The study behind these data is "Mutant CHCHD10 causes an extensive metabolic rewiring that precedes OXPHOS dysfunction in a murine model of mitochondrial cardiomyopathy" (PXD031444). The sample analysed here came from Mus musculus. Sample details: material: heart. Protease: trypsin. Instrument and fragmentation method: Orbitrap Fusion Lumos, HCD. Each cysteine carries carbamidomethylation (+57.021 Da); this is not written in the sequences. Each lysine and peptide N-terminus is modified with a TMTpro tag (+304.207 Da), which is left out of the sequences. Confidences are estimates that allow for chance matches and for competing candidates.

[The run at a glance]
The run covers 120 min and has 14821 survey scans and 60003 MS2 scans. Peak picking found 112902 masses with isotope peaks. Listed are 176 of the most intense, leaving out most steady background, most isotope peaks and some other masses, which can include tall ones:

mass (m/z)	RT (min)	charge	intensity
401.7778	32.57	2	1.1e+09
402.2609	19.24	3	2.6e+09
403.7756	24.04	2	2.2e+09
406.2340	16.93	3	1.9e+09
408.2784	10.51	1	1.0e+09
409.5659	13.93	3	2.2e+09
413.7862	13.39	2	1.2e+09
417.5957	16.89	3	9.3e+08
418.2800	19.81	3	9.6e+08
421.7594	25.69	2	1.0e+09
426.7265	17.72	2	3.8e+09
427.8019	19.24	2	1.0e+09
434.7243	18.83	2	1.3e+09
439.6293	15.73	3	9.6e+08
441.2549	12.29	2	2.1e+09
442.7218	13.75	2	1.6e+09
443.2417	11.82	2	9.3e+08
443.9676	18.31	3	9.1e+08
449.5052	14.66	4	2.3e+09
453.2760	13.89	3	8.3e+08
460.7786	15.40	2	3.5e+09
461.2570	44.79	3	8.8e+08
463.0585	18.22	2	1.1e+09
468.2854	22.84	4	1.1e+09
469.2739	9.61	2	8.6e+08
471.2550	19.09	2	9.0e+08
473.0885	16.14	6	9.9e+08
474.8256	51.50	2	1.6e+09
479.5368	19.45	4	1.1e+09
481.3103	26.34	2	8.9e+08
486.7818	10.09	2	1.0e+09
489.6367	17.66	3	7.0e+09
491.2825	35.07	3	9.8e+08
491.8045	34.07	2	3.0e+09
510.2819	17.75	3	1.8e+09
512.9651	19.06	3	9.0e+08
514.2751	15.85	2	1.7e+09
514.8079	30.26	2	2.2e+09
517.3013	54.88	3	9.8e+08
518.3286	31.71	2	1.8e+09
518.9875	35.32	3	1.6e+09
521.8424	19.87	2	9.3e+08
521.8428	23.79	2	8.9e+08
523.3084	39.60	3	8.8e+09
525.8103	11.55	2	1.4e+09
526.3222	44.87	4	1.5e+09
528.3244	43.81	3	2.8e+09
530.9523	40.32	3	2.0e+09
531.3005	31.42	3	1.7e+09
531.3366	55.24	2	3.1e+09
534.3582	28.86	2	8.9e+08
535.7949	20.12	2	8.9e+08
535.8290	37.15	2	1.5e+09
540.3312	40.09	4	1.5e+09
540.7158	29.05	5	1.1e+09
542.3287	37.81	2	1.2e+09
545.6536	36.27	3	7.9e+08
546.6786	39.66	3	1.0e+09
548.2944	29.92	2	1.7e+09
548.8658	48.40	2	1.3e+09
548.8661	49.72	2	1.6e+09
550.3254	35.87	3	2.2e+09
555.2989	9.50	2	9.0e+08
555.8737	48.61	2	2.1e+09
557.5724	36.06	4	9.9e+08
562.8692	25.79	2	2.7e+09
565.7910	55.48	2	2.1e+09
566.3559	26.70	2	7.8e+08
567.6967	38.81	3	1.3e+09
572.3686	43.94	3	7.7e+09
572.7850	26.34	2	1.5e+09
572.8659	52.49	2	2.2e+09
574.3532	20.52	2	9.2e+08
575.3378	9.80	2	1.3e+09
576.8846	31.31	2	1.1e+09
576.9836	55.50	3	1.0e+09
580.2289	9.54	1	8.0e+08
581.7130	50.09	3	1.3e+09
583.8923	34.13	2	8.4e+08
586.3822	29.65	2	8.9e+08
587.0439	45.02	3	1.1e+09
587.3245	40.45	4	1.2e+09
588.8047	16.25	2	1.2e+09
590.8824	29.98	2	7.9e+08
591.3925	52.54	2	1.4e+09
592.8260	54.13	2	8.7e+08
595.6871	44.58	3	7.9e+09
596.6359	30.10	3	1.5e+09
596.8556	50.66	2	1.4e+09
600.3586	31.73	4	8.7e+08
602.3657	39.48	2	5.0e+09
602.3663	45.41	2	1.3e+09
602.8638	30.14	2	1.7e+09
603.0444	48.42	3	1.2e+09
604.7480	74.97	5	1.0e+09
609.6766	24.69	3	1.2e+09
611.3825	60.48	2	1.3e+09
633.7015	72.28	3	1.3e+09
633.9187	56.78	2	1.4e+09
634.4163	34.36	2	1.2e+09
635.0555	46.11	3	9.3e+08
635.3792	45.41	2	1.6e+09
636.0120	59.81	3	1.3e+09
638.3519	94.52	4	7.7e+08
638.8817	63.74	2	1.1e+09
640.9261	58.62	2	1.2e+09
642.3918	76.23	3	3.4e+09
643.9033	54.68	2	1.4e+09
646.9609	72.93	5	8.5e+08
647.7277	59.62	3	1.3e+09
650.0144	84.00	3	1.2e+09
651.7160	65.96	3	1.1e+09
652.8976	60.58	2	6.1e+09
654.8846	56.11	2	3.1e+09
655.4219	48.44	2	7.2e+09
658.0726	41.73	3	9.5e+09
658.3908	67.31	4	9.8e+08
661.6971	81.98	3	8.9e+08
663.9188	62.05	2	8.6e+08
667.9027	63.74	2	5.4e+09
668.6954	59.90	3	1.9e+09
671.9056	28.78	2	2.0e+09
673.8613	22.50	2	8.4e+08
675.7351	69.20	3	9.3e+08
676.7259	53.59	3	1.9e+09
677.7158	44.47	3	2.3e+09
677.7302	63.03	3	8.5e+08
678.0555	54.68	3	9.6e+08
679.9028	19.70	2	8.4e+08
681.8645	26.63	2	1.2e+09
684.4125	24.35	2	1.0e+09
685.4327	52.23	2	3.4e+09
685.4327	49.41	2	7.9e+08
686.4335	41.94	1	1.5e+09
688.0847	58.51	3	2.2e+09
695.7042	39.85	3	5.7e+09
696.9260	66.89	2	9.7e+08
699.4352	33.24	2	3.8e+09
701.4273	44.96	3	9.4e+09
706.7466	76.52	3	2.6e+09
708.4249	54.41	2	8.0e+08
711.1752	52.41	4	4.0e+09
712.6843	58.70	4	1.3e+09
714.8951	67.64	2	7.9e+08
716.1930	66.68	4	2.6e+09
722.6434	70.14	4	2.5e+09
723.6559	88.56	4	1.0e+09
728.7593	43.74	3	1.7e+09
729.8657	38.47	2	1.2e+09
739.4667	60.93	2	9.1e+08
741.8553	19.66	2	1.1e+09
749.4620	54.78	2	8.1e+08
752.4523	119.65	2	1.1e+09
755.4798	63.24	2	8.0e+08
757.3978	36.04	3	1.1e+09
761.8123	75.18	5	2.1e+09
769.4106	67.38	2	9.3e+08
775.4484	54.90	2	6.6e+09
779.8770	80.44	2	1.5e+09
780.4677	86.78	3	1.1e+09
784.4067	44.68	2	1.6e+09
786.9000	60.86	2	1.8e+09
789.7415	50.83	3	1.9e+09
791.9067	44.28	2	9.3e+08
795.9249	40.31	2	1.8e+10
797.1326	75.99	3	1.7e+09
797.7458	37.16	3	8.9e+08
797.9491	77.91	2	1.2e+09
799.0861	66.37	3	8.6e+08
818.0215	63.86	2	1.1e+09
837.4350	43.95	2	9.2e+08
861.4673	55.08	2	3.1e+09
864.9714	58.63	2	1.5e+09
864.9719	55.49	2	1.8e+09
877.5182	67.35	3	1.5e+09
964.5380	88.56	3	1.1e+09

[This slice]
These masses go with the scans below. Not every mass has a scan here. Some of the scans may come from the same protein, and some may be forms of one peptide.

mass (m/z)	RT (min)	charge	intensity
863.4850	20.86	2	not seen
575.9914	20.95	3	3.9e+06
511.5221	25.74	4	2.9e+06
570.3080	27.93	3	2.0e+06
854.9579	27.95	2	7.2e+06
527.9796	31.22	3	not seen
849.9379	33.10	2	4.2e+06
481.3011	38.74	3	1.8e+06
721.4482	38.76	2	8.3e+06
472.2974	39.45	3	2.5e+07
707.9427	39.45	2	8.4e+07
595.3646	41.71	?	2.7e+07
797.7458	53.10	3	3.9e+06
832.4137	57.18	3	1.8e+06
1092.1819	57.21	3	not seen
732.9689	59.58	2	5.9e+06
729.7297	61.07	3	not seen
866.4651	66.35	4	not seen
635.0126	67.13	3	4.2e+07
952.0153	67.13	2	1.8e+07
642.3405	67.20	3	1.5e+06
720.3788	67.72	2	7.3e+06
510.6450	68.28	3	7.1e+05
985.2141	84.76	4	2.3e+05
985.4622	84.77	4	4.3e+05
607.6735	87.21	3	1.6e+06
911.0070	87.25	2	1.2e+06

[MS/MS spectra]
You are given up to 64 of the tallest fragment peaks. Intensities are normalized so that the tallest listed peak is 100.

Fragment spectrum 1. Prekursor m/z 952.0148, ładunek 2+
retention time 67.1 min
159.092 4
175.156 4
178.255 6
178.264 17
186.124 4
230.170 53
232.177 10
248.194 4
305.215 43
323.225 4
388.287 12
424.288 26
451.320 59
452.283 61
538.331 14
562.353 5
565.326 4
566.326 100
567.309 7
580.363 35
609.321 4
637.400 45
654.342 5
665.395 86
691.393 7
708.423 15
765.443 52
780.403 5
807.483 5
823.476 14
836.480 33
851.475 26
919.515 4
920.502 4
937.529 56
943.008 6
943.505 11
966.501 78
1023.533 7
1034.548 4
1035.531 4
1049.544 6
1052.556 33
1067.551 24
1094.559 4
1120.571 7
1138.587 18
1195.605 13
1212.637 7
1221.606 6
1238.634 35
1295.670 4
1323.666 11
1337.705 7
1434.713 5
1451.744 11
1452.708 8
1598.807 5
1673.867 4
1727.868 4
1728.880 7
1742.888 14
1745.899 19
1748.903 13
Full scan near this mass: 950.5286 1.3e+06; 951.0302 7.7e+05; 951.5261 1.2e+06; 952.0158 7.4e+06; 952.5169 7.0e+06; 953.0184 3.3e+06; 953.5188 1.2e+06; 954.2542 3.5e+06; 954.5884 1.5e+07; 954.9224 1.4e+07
Annotation: 566.326 (b2); 665.395 (b3); 966.501 (b5); 452.283 (b1); 451.320 (y1); 937.529 (y6); 765.443 (y4); 637.400 (a3); 305.215 (tag ion); 580.363 (y2); 1238.634 (y8); 1052.556 (y7); 836.480 (y5); 424.288 (a1); 851.475 (b4); 1067.551 (b6); 1138.587 (b7); 708.423 (y3); 823.476 (a4); 538.331 (a2); 1195.605 (b8); 1323.666 (b9); 943.505 (p-NH3++); 1451.744 (y10); 1452.708 (b10); 691.393 (y3-NH3); 1120.571 (b7-H2O); 1337.705 (y9); 1049.544 (b6-H2O); 1221.606 (y8-NH3); 943.008 (p-H2O++); 562.353 (y2-H2O); 920.502 (y6-NH3); 1034.548 (y7-H2O); 919.515 (y6-H2O); 1295.670 (a9); 1035.531 (y7-NH3); 159.092 (immonium W)
Top hit: FNVWDTAGQEK
Estimated confidence: firm
Also possible: nothing close

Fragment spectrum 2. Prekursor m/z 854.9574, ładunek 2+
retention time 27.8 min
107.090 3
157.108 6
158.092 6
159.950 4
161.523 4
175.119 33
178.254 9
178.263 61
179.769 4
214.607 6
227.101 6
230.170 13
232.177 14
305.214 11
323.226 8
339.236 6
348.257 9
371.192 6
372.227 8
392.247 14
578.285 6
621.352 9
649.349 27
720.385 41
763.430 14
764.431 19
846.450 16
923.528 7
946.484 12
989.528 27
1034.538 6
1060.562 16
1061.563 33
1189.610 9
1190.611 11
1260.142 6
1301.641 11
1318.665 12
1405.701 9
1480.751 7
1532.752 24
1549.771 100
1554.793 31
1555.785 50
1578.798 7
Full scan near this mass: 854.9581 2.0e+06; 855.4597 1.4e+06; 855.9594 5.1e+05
Annotation: 720.385 (b4); 175.119 (y1); 989.528 (y9); 649.349 (b3); 1060.562 (y10); 846.450 (p-NH3++); 763.430 (y7); 392.247 (b1); 946.484 (b6); 305.214 (tag ion); 1190.611 (y11 13C); 1189.610 (y11); 621.352 (a3); 372.227 (y3-NH3); 158.092 (y1-NH3); 157.108 (y1-H2O)
Top hit: SQEAPESSTVTLR
Estimated confidence: firm
Also possible: nothing close

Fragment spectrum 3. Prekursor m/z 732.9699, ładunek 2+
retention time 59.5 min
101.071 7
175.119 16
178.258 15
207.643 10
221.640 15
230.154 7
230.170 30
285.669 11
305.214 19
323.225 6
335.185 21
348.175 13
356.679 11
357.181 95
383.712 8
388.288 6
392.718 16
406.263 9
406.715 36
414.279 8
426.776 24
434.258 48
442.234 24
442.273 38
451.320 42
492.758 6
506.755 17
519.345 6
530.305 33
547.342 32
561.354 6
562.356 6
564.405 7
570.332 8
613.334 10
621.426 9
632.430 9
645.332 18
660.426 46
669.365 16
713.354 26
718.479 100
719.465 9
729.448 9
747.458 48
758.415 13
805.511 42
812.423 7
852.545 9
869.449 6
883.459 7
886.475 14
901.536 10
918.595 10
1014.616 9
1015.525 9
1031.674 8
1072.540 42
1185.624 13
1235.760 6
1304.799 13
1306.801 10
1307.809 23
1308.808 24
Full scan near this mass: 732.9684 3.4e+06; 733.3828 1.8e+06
Annotation: 718.479 (y4); 434.258 (b1); 747.458 (b4); 660.426 (b3); 451.320 (y1); 805.511 (y5); 547.342 (b2); 305.214 (tag ion); 918.595 (y6); 901.536 (b6); 1014.616 (b7); 406.263 (a1); 729.448 (b4-H2O); 632.430 (a3); 621.426 (y3); 719.465 (a4); 1031.674 (y7); 564.405 (y2); 519.345 (a2)
Top hit: ELLSPGIK
Estimated confidence: firm
Also possible: nothing close

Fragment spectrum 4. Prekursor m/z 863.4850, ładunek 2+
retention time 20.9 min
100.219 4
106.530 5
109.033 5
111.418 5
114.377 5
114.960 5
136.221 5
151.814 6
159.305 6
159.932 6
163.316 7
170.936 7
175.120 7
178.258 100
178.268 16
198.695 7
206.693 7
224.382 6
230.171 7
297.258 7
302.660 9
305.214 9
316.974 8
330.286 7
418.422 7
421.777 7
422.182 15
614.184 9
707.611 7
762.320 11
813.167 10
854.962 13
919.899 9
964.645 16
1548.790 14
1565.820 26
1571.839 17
Annotation: 964.645 (b3); 422.182 (y3); 854.962 (p-NH3++); 762.320 (y6); 305.214 (tag ion); 175.120 (y1)
Top hit: NLKPQDSCR
Estimated confidence: good
Also possible: nothing close

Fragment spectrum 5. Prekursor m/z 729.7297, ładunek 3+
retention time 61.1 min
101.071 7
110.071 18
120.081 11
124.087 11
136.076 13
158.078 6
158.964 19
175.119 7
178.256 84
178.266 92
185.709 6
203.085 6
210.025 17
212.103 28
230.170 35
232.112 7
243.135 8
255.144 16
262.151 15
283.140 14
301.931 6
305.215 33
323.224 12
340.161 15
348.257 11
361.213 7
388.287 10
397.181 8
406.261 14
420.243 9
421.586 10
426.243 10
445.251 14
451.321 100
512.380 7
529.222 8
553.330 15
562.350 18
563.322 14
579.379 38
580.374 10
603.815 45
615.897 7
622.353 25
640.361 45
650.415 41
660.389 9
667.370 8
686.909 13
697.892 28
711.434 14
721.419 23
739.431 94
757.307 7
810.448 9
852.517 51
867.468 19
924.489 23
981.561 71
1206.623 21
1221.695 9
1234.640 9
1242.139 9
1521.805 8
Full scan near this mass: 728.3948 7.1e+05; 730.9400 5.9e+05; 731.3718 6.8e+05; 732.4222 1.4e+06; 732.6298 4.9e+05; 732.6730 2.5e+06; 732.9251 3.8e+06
Annotation: 451.321 (y1); 739.431 (b4); 981.561 (b6); 852.517 (b5); 640.361 (b3); 603.815 (y10++); 650.415 (y3); 579.379 (y2); 305.215 (tag ion); 212.103 (internal PGG); 622.353 (b3-H2O); 924.489 (y6); 721.419 (b4-H2O); 1206.623 (y10); 867.468 (y5); 562.350 (y2-NH3); 340.161 (internal PGGAG); 553.330 (b2); 406.261 (b1); 711.434 (a4); 283.140 (internal PGGA); 120.081 (immonium F); 810.448 (y4); 397.181 (internal PGGAGG); 243.135 (internal LE); 101.071 (immonium Q)
Top hit: TFSVLEPGGAGGCAQK
Estimated confidence: firm
Also possible: nothing close

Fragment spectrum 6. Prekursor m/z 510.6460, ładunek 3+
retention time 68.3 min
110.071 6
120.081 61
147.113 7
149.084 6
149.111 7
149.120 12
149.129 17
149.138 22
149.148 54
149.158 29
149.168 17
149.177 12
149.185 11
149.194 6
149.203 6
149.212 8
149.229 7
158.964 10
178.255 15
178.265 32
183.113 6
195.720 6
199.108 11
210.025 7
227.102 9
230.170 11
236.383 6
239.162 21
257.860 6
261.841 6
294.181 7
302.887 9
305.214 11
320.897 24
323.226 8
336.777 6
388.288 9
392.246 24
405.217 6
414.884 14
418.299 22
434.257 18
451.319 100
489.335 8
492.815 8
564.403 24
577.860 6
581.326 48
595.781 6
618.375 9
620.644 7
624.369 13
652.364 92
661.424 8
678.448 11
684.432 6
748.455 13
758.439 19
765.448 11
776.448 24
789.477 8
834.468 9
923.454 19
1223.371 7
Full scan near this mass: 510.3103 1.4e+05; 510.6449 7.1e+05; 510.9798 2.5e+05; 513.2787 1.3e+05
Annotation: 451.319 (y1); 652.364 (b3); 120.081 (immonium F); 581.326 (b2); 564.403 (y2); 434.257 (b1); 748.455 (y4-NH3); 624.369 (a3); 765.448 (b4); 678.448 (y3); 305.214 (tag ion); 834.468 (b5-H2O); 661.424 (y3-NH3)
Top hit: EFALSNLK
Estimated confidence: firm
Also possible: nothing close

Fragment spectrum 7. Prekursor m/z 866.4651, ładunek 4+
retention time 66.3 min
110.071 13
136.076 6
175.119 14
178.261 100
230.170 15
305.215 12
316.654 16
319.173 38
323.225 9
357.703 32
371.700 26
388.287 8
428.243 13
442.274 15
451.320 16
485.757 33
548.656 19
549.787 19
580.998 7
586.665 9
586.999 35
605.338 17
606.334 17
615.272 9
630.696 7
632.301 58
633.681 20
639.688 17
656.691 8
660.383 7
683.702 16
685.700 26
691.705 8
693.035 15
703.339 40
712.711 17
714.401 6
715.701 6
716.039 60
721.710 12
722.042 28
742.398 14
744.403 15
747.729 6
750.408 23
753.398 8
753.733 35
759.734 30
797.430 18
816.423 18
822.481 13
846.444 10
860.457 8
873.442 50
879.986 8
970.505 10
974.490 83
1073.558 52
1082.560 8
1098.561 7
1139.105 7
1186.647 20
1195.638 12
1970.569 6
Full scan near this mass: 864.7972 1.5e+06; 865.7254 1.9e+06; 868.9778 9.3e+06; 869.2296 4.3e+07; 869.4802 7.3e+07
Annotation: 974.490 (y10); 632.301 (y6); 1073.558 (y11); 873.442 (y9); 703.339 (y7); 319.173 (y3); 586.999 (b9+++); 485.757 (b5++); 759.734 (b14+++); 722.042 (b13+++); 371.700 (b3++); 1186.647 (y12); 549.787 (b6++); 548.656 (b8+++); 816.423 (y8); 797.430 (b15+++); 639.688 (b11+++); 605.338 (b2); 606.334 (b7++); 316.654 (y6++); 442.274 (b1); 693.035 (b12+++); 175.119 (y1); 742.398 (b3); 428.243 (b4++); 110.071 (immonium H); 822.481 (b8++); 1195.638 (b15++); 305.215 (tag ion); 970.505 (b5); 615.272 (y6-NH3); 879.986 (b9++); 1082.560 (b13++); 1098.561 (b6); 1139.105 (b14++); 136.076 (immonium Y); 714.401 (a3)
Top hit: HYHIDQLKDGTCSLLVTGLAPTDSGR
Estimated confidence: firm
Also possible: nothing close

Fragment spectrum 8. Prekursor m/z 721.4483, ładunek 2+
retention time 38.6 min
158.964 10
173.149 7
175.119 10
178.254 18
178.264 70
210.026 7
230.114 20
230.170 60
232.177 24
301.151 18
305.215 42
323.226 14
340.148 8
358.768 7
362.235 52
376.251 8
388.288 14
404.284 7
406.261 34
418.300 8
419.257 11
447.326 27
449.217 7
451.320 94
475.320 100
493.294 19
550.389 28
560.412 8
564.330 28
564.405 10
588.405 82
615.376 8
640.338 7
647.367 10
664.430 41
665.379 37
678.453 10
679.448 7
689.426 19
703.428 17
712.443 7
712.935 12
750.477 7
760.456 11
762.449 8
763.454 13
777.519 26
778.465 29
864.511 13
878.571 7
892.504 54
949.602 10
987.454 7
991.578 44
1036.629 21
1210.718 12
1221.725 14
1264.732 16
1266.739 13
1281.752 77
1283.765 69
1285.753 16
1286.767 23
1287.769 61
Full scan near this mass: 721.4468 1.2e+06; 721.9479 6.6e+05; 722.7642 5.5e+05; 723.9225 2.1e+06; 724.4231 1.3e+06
Annotation: 451.320 (y1); 892.504 (b6); 991.578 (b7); 305.215 (tag ion); 664.430 (y3); 665.379 (b4); 406.261 (b1); 778.465 (b5); 550.389 (y2); 564.330 (b3); 777.519 (y4); 1036.629 (y7); 493.294 (b2); 864.511 (a6); 712.935 (p-NH3++); 760.456 (b5-H2O); 949.602 (y6); 647.367 (b4-H2O); 878.571 (y5); 712.443 (p-H2O++)
Top hit: TSATLNVK
Estimated confidence: firm
Also possible: nothing close

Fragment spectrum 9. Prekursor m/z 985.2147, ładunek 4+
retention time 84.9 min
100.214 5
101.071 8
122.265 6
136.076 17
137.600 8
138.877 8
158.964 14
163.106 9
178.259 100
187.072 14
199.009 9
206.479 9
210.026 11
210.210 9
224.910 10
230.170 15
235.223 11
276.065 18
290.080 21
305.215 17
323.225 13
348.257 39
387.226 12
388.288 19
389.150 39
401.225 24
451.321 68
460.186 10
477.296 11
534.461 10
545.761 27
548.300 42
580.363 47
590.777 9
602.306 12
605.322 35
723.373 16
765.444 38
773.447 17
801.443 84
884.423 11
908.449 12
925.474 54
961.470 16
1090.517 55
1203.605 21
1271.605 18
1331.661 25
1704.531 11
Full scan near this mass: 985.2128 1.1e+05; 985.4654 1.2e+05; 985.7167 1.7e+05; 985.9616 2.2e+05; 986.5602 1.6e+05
Annotation: 801.443 (b5); 451.321 (y1); 1090.517 (b7); 925.474 (y5); 580.363 (y2); 548.300 (b2); 389.150 (internal VCE); 765.444 (y4); 605.322 (b3); 1331.661 (b9); 290.080 (internal CE); 1203.605 (b8); 1271.605 (y8); 276.065 (internal CD); 136.076 (immonium Y); 305.215 (tag ion); 773.447 (a5); 961.470 (b6); 187.072 (internal DA); 908.449 (y5-NH3); 460.186 (internal CDLA); 101.071 (immonium Q)
Top hit: QDGPVCELQICDLAVEDAGEYSCVCGQEK
Estimated confidence: good
Also possible: nothing close

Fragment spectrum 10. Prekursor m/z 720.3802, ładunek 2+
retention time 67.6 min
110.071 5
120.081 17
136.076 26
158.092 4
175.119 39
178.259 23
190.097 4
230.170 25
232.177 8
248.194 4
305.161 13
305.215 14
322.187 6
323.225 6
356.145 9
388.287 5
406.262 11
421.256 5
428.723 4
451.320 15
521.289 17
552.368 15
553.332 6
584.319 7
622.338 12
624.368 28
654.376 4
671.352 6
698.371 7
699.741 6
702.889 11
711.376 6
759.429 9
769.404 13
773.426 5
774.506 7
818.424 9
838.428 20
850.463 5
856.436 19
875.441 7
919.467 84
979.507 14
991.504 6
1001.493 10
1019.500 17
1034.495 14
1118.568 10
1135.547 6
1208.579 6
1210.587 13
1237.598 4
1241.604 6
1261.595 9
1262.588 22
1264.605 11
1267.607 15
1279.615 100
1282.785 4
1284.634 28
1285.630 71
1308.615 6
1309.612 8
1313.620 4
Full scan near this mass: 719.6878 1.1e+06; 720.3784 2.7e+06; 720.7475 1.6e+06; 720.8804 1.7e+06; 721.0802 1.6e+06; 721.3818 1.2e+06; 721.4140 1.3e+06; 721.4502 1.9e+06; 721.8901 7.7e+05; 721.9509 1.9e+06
Annotation: 919.467 (y7); 175.119 (y1); 136.076 (immonium Y); 838.428 (b5-H2O); 856.436 (b5); 521.289 (b2); 120.081 (immonium F); 1019.500 (b6); 305.215 (tag ion); 1034.495 (y8); 305.161 (y2-NH3); 769.404 (b4); 622.338 (b3); 406.262 (b1); 1118.568 (b7); 1001.493 (b6-H2O); 818.424 (y6); 584.319 (y4); 671.352 (y5); 322.187 (y2); 711.376 (p-H2O++); 991.504 (a6); 421.256 (y3); 158.092 (y1-NH3)
Top hit: TDTFSYVFR
Estimated confidence: firm
Also possible: nothing close

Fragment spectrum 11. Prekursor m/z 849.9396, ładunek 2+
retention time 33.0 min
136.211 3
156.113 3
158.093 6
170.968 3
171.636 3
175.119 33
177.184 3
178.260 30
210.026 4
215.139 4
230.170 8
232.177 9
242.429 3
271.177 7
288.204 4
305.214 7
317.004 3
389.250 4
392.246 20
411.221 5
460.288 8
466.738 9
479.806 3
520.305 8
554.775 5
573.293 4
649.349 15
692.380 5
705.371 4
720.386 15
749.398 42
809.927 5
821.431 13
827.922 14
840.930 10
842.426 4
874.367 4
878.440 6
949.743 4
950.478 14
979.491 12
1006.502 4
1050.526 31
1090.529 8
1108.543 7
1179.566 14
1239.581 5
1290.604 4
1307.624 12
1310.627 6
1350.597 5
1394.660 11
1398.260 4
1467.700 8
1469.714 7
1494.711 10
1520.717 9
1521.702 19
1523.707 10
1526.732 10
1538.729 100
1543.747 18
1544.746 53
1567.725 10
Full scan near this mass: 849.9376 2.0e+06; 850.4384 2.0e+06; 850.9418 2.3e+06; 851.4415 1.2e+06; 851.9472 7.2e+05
Annotation: 749.398 (y7); 175.119 (y1); 1050.526 (y10); 392.246 (b1); 649.349 (b3); 720.386 (b4); 1179.566 (y11); 950.478 (b6); 821.431 (b5); 1307.624 (y12); 979.491 (y9); 840.930 (p-H2O++); 520.305 (b2); 1090.529 (b8-H2O); 460.288 (y4); 305.214 (tag ion); 1108.543 (b8); 271.177 (y2-NH3); 878.440 (y8); 158.093 (y1-NH3); 1310.627 (b10); 1239.581 (b9); 692.380 (y6); 1290.604 (y12-NH3); 389.250 (y3); 215.139 (internal TL); 288.204 (y2)
Top hit: SQEATEGTMATLR
Estimated confidence: firm
Also possible: nothing close

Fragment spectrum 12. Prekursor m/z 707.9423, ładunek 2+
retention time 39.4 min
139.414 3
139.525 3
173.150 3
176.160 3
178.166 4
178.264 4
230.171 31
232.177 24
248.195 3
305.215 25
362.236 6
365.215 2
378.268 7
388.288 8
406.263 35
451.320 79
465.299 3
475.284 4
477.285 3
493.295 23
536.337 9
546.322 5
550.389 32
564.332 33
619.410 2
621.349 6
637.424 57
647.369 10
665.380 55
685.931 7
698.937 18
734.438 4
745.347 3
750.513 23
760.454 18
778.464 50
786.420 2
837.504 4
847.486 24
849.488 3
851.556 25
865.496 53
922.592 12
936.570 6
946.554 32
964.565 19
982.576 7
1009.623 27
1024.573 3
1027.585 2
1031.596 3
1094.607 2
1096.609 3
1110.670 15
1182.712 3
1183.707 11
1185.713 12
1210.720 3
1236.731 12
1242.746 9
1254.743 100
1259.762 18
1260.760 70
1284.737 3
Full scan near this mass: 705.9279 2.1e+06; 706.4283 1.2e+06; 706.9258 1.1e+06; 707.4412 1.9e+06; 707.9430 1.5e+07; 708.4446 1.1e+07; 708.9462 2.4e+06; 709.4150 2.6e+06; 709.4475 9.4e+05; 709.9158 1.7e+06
Annotation: 451.320 (y1); 637.424 (y3); 665.380 (b4); 865.496 (b6); 778.464 (b5); 406.263 (b1); 564.332 (b3); 946.554 (b7-H2O); 550.389 (y2); 1009.623 (y7); 851.556 (y5); 305.215 (tag ion); 847.486 (b6-H2O); 750.513 (y4); 493.295 (b2); 964.565 (b7); 698.937 (p-H2O++); 760.454 (b5-H2O); 922.592 (y6); 647.369 (b4-H2O); 536.337 (a3); 378.268 (a1); 936.570 (a7); 546.322 (b3-H2O); 837.504 (a6); 475.284 (b2-H2O); 465.299 (a2); 619.410 (y3-H2O)
Top hit: TSATLSVK
Estimated confidence: firm
Also possible: nothing close

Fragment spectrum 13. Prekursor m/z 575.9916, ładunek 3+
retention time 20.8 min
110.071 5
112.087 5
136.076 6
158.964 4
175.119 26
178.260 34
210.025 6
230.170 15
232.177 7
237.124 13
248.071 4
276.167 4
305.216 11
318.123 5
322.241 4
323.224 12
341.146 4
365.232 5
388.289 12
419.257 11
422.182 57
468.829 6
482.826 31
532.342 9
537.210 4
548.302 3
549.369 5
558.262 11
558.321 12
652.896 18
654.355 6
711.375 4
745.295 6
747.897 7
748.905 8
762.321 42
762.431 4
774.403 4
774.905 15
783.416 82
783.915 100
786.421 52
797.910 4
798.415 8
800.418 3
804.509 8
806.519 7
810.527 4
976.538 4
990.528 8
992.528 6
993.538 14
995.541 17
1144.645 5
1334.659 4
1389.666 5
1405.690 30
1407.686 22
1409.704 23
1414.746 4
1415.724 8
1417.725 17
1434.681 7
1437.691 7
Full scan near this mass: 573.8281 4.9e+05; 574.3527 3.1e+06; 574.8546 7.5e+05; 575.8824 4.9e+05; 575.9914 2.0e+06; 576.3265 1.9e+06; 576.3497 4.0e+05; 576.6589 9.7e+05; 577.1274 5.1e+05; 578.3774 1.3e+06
The same neutral mass as scan 4, in a different charge state and at about the same time. Shared peaks include scan 4's y1, y3 and y6.
Annotation: 422.182 (y3); 762.321 (y6); 482.826 (b3++); 175.119 (y1); 652.896 (b6++); 305.216 (tag ion); 419.257 (b1); 532.342 (b2); 745.295 (y6-NH3); 654.355 (y8++); 112.087 (immonium R-NH3); 318.123 (y2-NH3); 537.210 (y4); 341.146 (internal PQD)
Top hit: NLKPQDSCR
Estimated confidence: firm
Also possible: nothing close

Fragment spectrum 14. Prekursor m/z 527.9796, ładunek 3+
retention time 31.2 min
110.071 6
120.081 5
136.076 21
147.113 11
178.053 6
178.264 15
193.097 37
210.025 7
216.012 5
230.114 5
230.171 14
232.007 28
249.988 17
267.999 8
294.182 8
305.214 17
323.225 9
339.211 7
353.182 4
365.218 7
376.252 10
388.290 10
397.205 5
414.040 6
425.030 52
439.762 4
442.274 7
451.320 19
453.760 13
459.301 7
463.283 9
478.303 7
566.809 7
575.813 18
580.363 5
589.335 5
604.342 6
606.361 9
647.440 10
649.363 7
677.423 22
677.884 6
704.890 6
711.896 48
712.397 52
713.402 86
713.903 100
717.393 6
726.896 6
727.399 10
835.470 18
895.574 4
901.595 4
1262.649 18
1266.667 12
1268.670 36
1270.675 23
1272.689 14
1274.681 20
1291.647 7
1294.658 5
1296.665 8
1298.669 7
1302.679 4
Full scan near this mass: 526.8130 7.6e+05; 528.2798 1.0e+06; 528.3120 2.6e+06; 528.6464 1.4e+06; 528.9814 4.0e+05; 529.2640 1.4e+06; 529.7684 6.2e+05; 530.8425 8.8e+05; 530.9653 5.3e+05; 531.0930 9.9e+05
Annotation: none
Top hit: unknown

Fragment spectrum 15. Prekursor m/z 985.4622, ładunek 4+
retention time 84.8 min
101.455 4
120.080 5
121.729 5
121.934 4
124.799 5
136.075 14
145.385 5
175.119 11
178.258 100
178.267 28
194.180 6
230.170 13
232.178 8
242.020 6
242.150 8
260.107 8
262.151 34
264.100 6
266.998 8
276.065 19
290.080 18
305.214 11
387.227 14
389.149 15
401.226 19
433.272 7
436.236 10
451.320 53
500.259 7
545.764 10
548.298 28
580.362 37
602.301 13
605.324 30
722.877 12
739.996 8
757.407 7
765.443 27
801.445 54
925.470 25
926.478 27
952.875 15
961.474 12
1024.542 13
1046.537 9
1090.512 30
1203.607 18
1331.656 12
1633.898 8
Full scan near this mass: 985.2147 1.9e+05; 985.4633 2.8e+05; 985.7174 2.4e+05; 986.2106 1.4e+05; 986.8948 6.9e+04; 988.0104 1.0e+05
Annotation: 801.445 (b5); 451.320 (y1); 580.362 (y2); 605.324 (b3); 1090.512 (b7); 548.298 (b2); 765.443 (y4); 926.478 (y5 13C); 925.470 (y5); 276.065 (internal CD); 1203.607 (b8); 290.080 (internal CE); 389.149 (internal VCE); 136.075 (immonium Y); 1024.542 (y6); 961.474 (b6); 1331.656 (b9); 305.214 (tag ion); 242.150 (internal LQ); 260.107 (internal VC); 433.272 (b1)
Top hit: QDGPVCELQICDLAVEDAGEYSCVCGQEK picked at isotope +1
Estimated confidence: good
Also possible: nothing close

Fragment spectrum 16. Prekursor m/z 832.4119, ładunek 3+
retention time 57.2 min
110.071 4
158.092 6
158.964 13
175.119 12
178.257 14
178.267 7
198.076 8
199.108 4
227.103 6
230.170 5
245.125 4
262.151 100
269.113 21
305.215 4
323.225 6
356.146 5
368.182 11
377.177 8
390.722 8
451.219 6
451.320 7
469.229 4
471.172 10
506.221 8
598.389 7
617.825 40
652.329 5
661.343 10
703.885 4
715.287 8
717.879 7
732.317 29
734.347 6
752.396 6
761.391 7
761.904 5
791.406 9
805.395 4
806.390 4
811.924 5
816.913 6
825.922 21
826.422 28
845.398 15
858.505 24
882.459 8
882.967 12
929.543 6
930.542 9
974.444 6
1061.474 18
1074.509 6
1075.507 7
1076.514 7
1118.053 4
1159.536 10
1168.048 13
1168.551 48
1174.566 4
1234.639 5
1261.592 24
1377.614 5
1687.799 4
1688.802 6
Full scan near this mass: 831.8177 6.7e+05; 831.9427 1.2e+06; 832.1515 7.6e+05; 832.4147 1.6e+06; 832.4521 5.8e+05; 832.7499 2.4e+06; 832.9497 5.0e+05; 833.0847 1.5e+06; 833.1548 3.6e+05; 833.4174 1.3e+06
Annotation: 262.151 (y2); 617.825 (b8++); 732.317 (y6); 826.422 (p-H2O+++); 1261.592 (y11); 825.922 (b12++); 1061.474 (y9); 845.398 (y7); 175.119 (y1); 882.967 (b13++ 13C); 471.172 (internal PEED); 661.343 (b9++); 791.406 (b4-NH3); 506.221 (y4); 882.459 (b13++); 377.177 (y3); 715.287 (y6-NH3); 761.391 (b11++); 717.879 (b10++); 752.396 (b11-H2O++); 158.092 (y1-NH3); 227.103 (internal EP); 1688.802 (y15 13C); 974.444 (y8); 816.913 (b12-H2O++); 1234.639 (b8); 356.146 (internal PEE); 652.329 (b9-H2O++); 305.215 (tag ion); 469.229 (internal ELPE); 199.108 (internal PT); 1687.799 (y15); 1174.566 (y10); 245.125 (y2-NH3)
Top hit: MSREPTLDSISELPEEDSR
Estimated confidence: firm
Also possible: nothing close

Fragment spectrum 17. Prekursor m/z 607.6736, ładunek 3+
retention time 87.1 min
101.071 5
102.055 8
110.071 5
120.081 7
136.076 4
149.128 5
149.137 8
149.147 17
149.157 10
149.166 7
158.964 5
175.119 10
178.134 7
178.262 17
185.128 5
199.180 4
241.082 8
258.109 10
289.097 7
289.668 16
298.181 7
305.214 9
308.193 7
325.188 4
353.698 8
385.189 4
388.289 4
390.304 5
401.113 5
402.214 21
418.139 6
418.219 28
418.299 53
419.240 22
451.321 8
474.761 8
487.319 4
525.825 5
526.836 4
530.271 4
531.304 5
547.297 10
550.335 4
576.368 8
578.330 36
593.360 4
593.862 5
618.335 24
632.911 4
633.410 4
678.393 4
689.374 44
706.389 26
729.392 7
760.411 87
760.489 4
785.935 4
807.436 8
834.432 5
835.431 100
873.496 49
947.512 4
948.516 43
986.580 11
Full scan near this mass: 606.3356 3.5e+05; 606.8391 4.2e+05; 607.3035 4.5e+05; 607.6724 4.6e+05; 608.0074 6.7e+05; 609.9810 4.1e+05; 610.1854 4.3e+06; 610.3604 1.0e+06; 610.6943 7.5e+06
Annotation: 835.431 (b4); 760.411 (y7); 418.299 (b1); 873.496 (y8); 689.374 (y6); 948.516 (b5); 578.330 (b2); 706.389 (b3); 618.335 (y5); 419.240 (y3); 402.214 (y3-NH3); 986.580 (y9); 258.109 (internal QE); 175.119 (y1); 547.297 (y4); 305.214 (tag ion); 102.055 (immonium E); 807.436 (a4); 289.097 (internal CQ); 120.081 (immonium F); 418.139 (internal CQE); 390.304 (a1); 101.071 (immonium Q); 185.128 (internal IA); 530.271 (y4-NH3); 678.393 (a3); 550.335 (a2)
Top hit: ICQELIAAAQPFR
Estimated confidence: firm
Also possible: nothing close

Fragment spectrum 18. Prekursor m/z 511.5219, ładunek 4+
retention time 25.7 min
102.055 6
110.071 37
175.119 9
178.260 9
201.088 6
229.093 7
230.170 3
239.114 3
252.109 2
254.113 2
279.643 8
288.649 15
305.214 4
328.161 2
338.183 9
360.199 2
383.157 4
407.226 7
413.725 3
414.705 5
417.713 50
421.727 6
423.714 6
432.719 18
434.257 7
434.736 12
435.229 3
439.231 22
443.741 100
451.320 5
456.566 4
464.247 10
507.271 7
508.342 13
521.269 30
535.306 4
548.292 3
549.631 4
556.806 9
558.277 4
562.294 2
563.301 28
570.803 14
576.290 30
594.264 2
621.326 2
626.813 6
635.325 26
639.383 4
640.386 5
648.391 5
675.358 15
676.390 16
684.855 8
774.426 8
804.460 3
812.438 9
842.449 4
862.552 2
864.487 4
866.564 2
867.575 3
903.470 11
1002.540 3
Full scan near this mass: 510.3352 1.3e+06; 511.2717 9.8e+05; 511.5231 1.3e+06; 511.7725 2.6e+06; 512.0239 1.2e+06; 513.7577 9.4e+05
Annotation: 110.071 (immonium H); 521.269 (b6++); 576.290 (y4); 563.301 (b2); 635.325 (b8++); 439.231 (y3); 676.390 (b3); 288.649 (y4++); 675.358 (y5); 570.803 (b7++); 903.470 (y7); 464.247 (b5++); 338.183 (y2); 175.119 (y1); 279.643 (y4-H2O++); 774.426 (y6); 684.855 (b9++); 407.226 (b4++); 229.093 (internal NN); 434.257 (b1); 626.813 (b8-NH3++); 102.055 (immonium E); 648.391 (a3); 456.566 (y11+++); 558.277 (y4-H2O); 535.306 (a2); 305.214 (tag ion); 239.114 (internal HT); 1002.540 (y8); 252.109 (internal HN); 328.161 (internal NNV); 562.294 (b7-NH3++)
Top hit: EEIHNNVEVVHTYR
Estimated confidence: firm
Also possible: nothing close

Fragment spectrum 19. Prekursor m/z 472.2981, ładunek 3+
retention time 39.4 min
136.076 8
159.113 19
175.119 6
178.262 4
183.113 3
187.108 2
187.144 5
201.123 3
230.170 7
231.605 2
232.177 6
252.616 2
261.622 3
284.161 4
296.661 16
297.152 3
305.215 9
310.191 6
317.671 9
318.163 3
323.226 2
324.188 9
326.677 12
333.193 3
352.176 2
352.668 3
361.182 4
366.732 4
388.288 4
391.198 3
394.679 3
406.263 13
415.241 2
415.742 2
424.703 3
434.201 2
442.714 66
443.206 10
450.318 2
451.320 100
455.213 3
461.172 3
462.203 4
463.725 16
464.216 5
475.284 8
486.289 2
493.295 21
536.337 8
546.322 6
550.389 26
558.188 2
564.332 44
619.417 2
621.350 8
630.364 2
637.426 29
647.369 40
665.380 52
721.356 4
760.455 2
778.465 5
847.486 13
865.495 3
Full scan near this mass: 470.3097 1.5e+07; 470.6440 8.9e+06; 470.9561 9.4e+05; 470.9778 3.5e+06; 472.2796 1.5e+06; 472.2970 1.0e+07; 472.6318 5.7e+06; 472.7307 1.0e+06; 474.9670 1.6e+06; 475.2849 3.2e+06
Same neutral mass as scan 12, at another charge and at about the same time. The peaks in common include scan 12's b2, b3, b4, b5, b6, y1, y2 and y3.
Annotation: 451.320 (y1); 665.380 (b4); 564.332 (b3); 647.369 (b4-H2O); 637.426 (y3); 550.389 (y2); 493.295 (b2); 159.113 (internal SV-CO); 406.263 (b1); 847.486 (b6-H2O); 305.215 (tag ion); 475.284 (b2-H2O); 536.337 (a3); 546.322 (b3-H2O); 778.465 (b5); 865.495 (b6); 183.113 (internal LS-H2O); 201.123 (internal LS); 187.108 (internal SV); 760.455 (b5-H2O); 619.417 (y3-H2O)
Top hit: TSATLSVK
Estimated confidence: firm
Also possible: nothing close

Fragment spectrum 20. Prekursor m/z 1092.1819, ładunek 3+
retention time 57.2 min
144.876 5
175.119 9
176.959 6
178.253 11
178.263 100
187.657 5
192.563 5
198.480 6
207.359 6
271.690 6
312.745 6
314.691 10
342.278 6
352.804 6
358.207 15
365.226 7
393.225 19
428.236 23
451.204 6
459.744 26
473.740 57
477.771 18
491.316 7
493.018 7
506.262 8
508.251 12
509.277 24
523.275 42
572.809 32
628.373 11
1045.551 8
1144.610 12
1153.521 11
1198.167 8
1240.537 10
Annotation: 473.740 (b6++); 523.275 (b7++); 572.809 (b8++); 393.225 (y3); 358.207 (b4++); 508.251 (y4); 1144.610 (b8); 628.373 (b3); 1153.521 (y11); 314.691 (b3++); 1240.537 (y12); 175.119 (y1); 1045.551 (b7); 491.316 (b2)
Top hit: VSHSACVVVSGTESEAESSSGGELDDAFR picked at isotope +1
Estimated confidence: good
Also possible: nothing close

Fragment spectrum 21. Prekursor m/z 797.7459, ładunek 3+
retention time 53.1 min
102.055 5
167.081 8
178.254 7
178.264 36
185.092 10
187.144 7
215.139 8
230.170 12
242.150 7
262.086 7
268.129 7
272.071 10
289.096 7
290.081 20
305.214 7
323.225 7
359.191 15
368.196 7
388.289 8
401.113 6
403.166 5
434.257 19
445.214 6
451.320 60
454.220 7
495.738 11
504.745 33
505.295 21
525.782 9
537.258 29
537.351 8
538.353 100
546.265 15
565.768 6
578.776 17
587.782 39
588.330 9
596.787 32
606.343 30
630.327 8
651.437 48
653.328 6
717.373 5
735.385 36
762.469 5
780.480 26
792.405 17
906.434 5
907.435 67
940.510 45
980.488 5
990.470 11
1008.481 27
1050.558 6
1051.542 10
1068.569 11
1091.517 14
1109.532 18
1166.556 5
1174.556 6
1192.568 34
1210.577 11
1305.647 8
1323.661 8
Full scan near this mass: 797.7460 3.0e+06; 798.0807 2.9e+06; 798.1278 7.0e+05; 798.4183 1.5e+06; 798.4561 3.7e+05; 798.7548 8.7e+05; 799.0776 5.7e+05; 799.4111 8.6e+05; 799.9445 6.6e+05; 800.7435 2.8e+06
Annotation: 538.353 (y2); 907.435 (b6); 451.320 (y1); 651.437 (y3); 940.510 (y5); 735.385 (b4); 1192.568 (b9-H2O); 606.343 (b3); 1008.481 (b7); 780.480 (y4); 505.295 (b2); 290.081 (internal CE); 434.257 (b1); 1109.532 (b8); 792.405 (b5); 1091.517 (b8-H2O); 1210.577 (b9); 1068.569 (y6); 990.470 (b7-H2O); 1051.542 (y6-NH3); 272.071 (internal CE-H2O); 588.330 (b3-H2O); 525.782 (y6-H2O++); 215.139 (internal TL); 1323.661 (b10); 1305.647 (b10-H2O); 305.214 (tag ion); 262.086 (internal CE-CO); 187.144 (internal TL-CO); 242.150 (internal LQ); 289.096 (internal QC); 653.328 (y15+++); 1050.558 (y6-H2O); 980.488 (a7); 102.055 (immonium E); 762.469 (y4-H2O); 403.166 (internal CEL); 717.373 (b4-H2O)
Top hit: EATEGDTTTLQCELSK
Estimated confidence: firm
Also possible: nothing close

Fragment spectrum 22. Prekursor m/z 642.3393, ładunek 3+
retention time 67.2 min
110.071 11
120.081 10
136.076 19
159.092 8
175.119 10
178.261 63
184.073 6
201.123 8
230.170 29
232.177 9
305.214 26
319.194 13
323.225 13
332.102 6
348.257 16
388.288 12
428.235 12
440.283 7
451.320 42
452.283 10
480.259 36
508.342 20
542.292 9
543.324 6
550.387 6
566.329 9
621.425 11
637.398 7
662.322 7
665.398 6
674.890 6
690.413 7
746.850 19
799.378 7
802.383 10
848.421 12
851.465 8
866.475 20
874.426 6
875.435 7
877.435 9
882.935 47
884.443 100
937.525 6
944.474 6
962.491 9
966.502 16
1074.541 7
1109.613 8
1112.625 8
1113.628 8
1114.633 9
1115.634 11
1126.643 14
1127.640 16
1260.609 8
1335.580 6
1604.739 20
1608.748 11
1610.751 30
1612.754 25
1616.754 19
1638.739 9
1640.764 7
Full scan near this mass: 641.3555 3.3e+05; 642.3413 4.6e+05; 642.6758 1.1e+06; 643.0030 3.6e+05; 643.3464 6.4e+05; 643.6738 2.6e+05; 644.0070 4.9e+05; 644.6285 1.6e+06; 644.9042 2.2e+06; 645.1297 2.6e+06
Annotation: 451.320 (y1); 305.214 (tag ion); 452.283 (b1); 120.081 (immonium F); 566.329 (b2); 851.465 (b4); 1260.609 (y8); 159.092 (immonium W); 1074.541 (y7); 690.413 (y3-H2O); 637.398 (a3); 937.525 (y6); 665.398 (b3)
Top hit: FNVWDTAGQEK plus a sodium ion in place of a proton (+21.982 Da), site not determined
Estimated confidence: tentative
Also possible: nothing close

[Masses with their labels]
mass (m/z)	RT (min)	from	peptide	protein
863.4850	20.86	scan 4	NLKPQDSCR	Obscn
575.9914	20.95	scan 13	NLKPQDSCR	Obscn
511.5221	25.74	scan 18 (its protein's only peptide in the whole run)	EEIHNNVEVVHTYR	Ndrg1 (rests on one peptide)
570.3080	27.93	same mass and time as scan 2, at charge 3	SQEAPESSTVTLR	Obscn
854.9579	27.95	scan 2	SQEAPESSTVTLR	Obscn
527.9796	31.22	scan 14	unassigned	-
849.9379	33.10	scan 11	SQEATEGTMATLR	Obscn
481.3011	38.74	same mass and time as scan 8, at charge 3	TSATLNVK	Obscn
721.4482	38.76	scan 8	TSATLNVK	Obscn
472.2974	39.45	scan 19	TSATLSVK	Obscn
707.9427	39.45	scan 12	TSATLSVK	Obscn
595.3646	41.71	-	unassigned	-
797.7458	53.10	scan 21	EATEGDTTTLQCELSK	Obscn
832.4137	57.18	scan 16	MSREPTLDSISELPEEDSR	Obscn
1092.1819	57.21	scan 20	VSHSACVVVSGTESEAESSSGGELDDAFR picked at isotope +1	Obscn
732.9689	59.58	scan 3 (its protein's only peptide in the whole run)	ELLSPGIK	Usp10 (rests on one peptide)
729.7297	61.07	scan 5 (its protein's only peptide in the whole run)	TFSVLEPGGAGGCAQK	Nagpa (rests on one peptide)
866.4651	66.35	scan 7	HYHIDQLKDGTCSLLVTGLAPTDSGR	Obscn
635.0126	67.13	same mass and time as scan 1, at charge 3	FNVWDTAGQEK	Ran (or a close relative)
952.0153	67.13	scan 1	FNVWDTAGQEK	Ran (or a close relative)
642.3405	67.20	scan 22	FNVWDTAGQEK with a sodium ion in place of a proton (+21.982 Da); the site is not settled (only a guess)	Ran (or a close relative), if the peptide is right
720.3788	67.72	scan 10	TDTFSYVFR	Obscn
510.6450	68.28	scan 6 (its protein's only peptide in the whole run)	EFALSNLK	Ddx23 (rests on one peptide)
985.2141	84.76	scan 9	QDGPVCELQICDLAVEDAGEYSCVCGQEK	Obscn
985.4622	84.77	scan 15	QDGPVCELQICDLAVEDAGEYSCVCGQEK picked at isotope +1	Obscn
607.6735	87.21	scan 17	ICQELIAAAQPFR	Tars2
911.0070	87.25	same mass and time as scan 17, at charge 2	ICQELIAAAQPFR	Tars2

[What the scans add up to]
- Scans 2, 4, 7, 8, 9, 10, 11, 12, 13, 15, 16, 19, 20 and 21: 11 peptides of Obscurin (Obscn, A2AAJ9). These scans cover residues 3804-3819, 4120-4127, 4139-4151, 4179-4207, 4296-4303, 4755-4767, 5349-5357, 5698-5716, 5892-5917, 5929-5957 and 6889-6897 of its 8886 residues.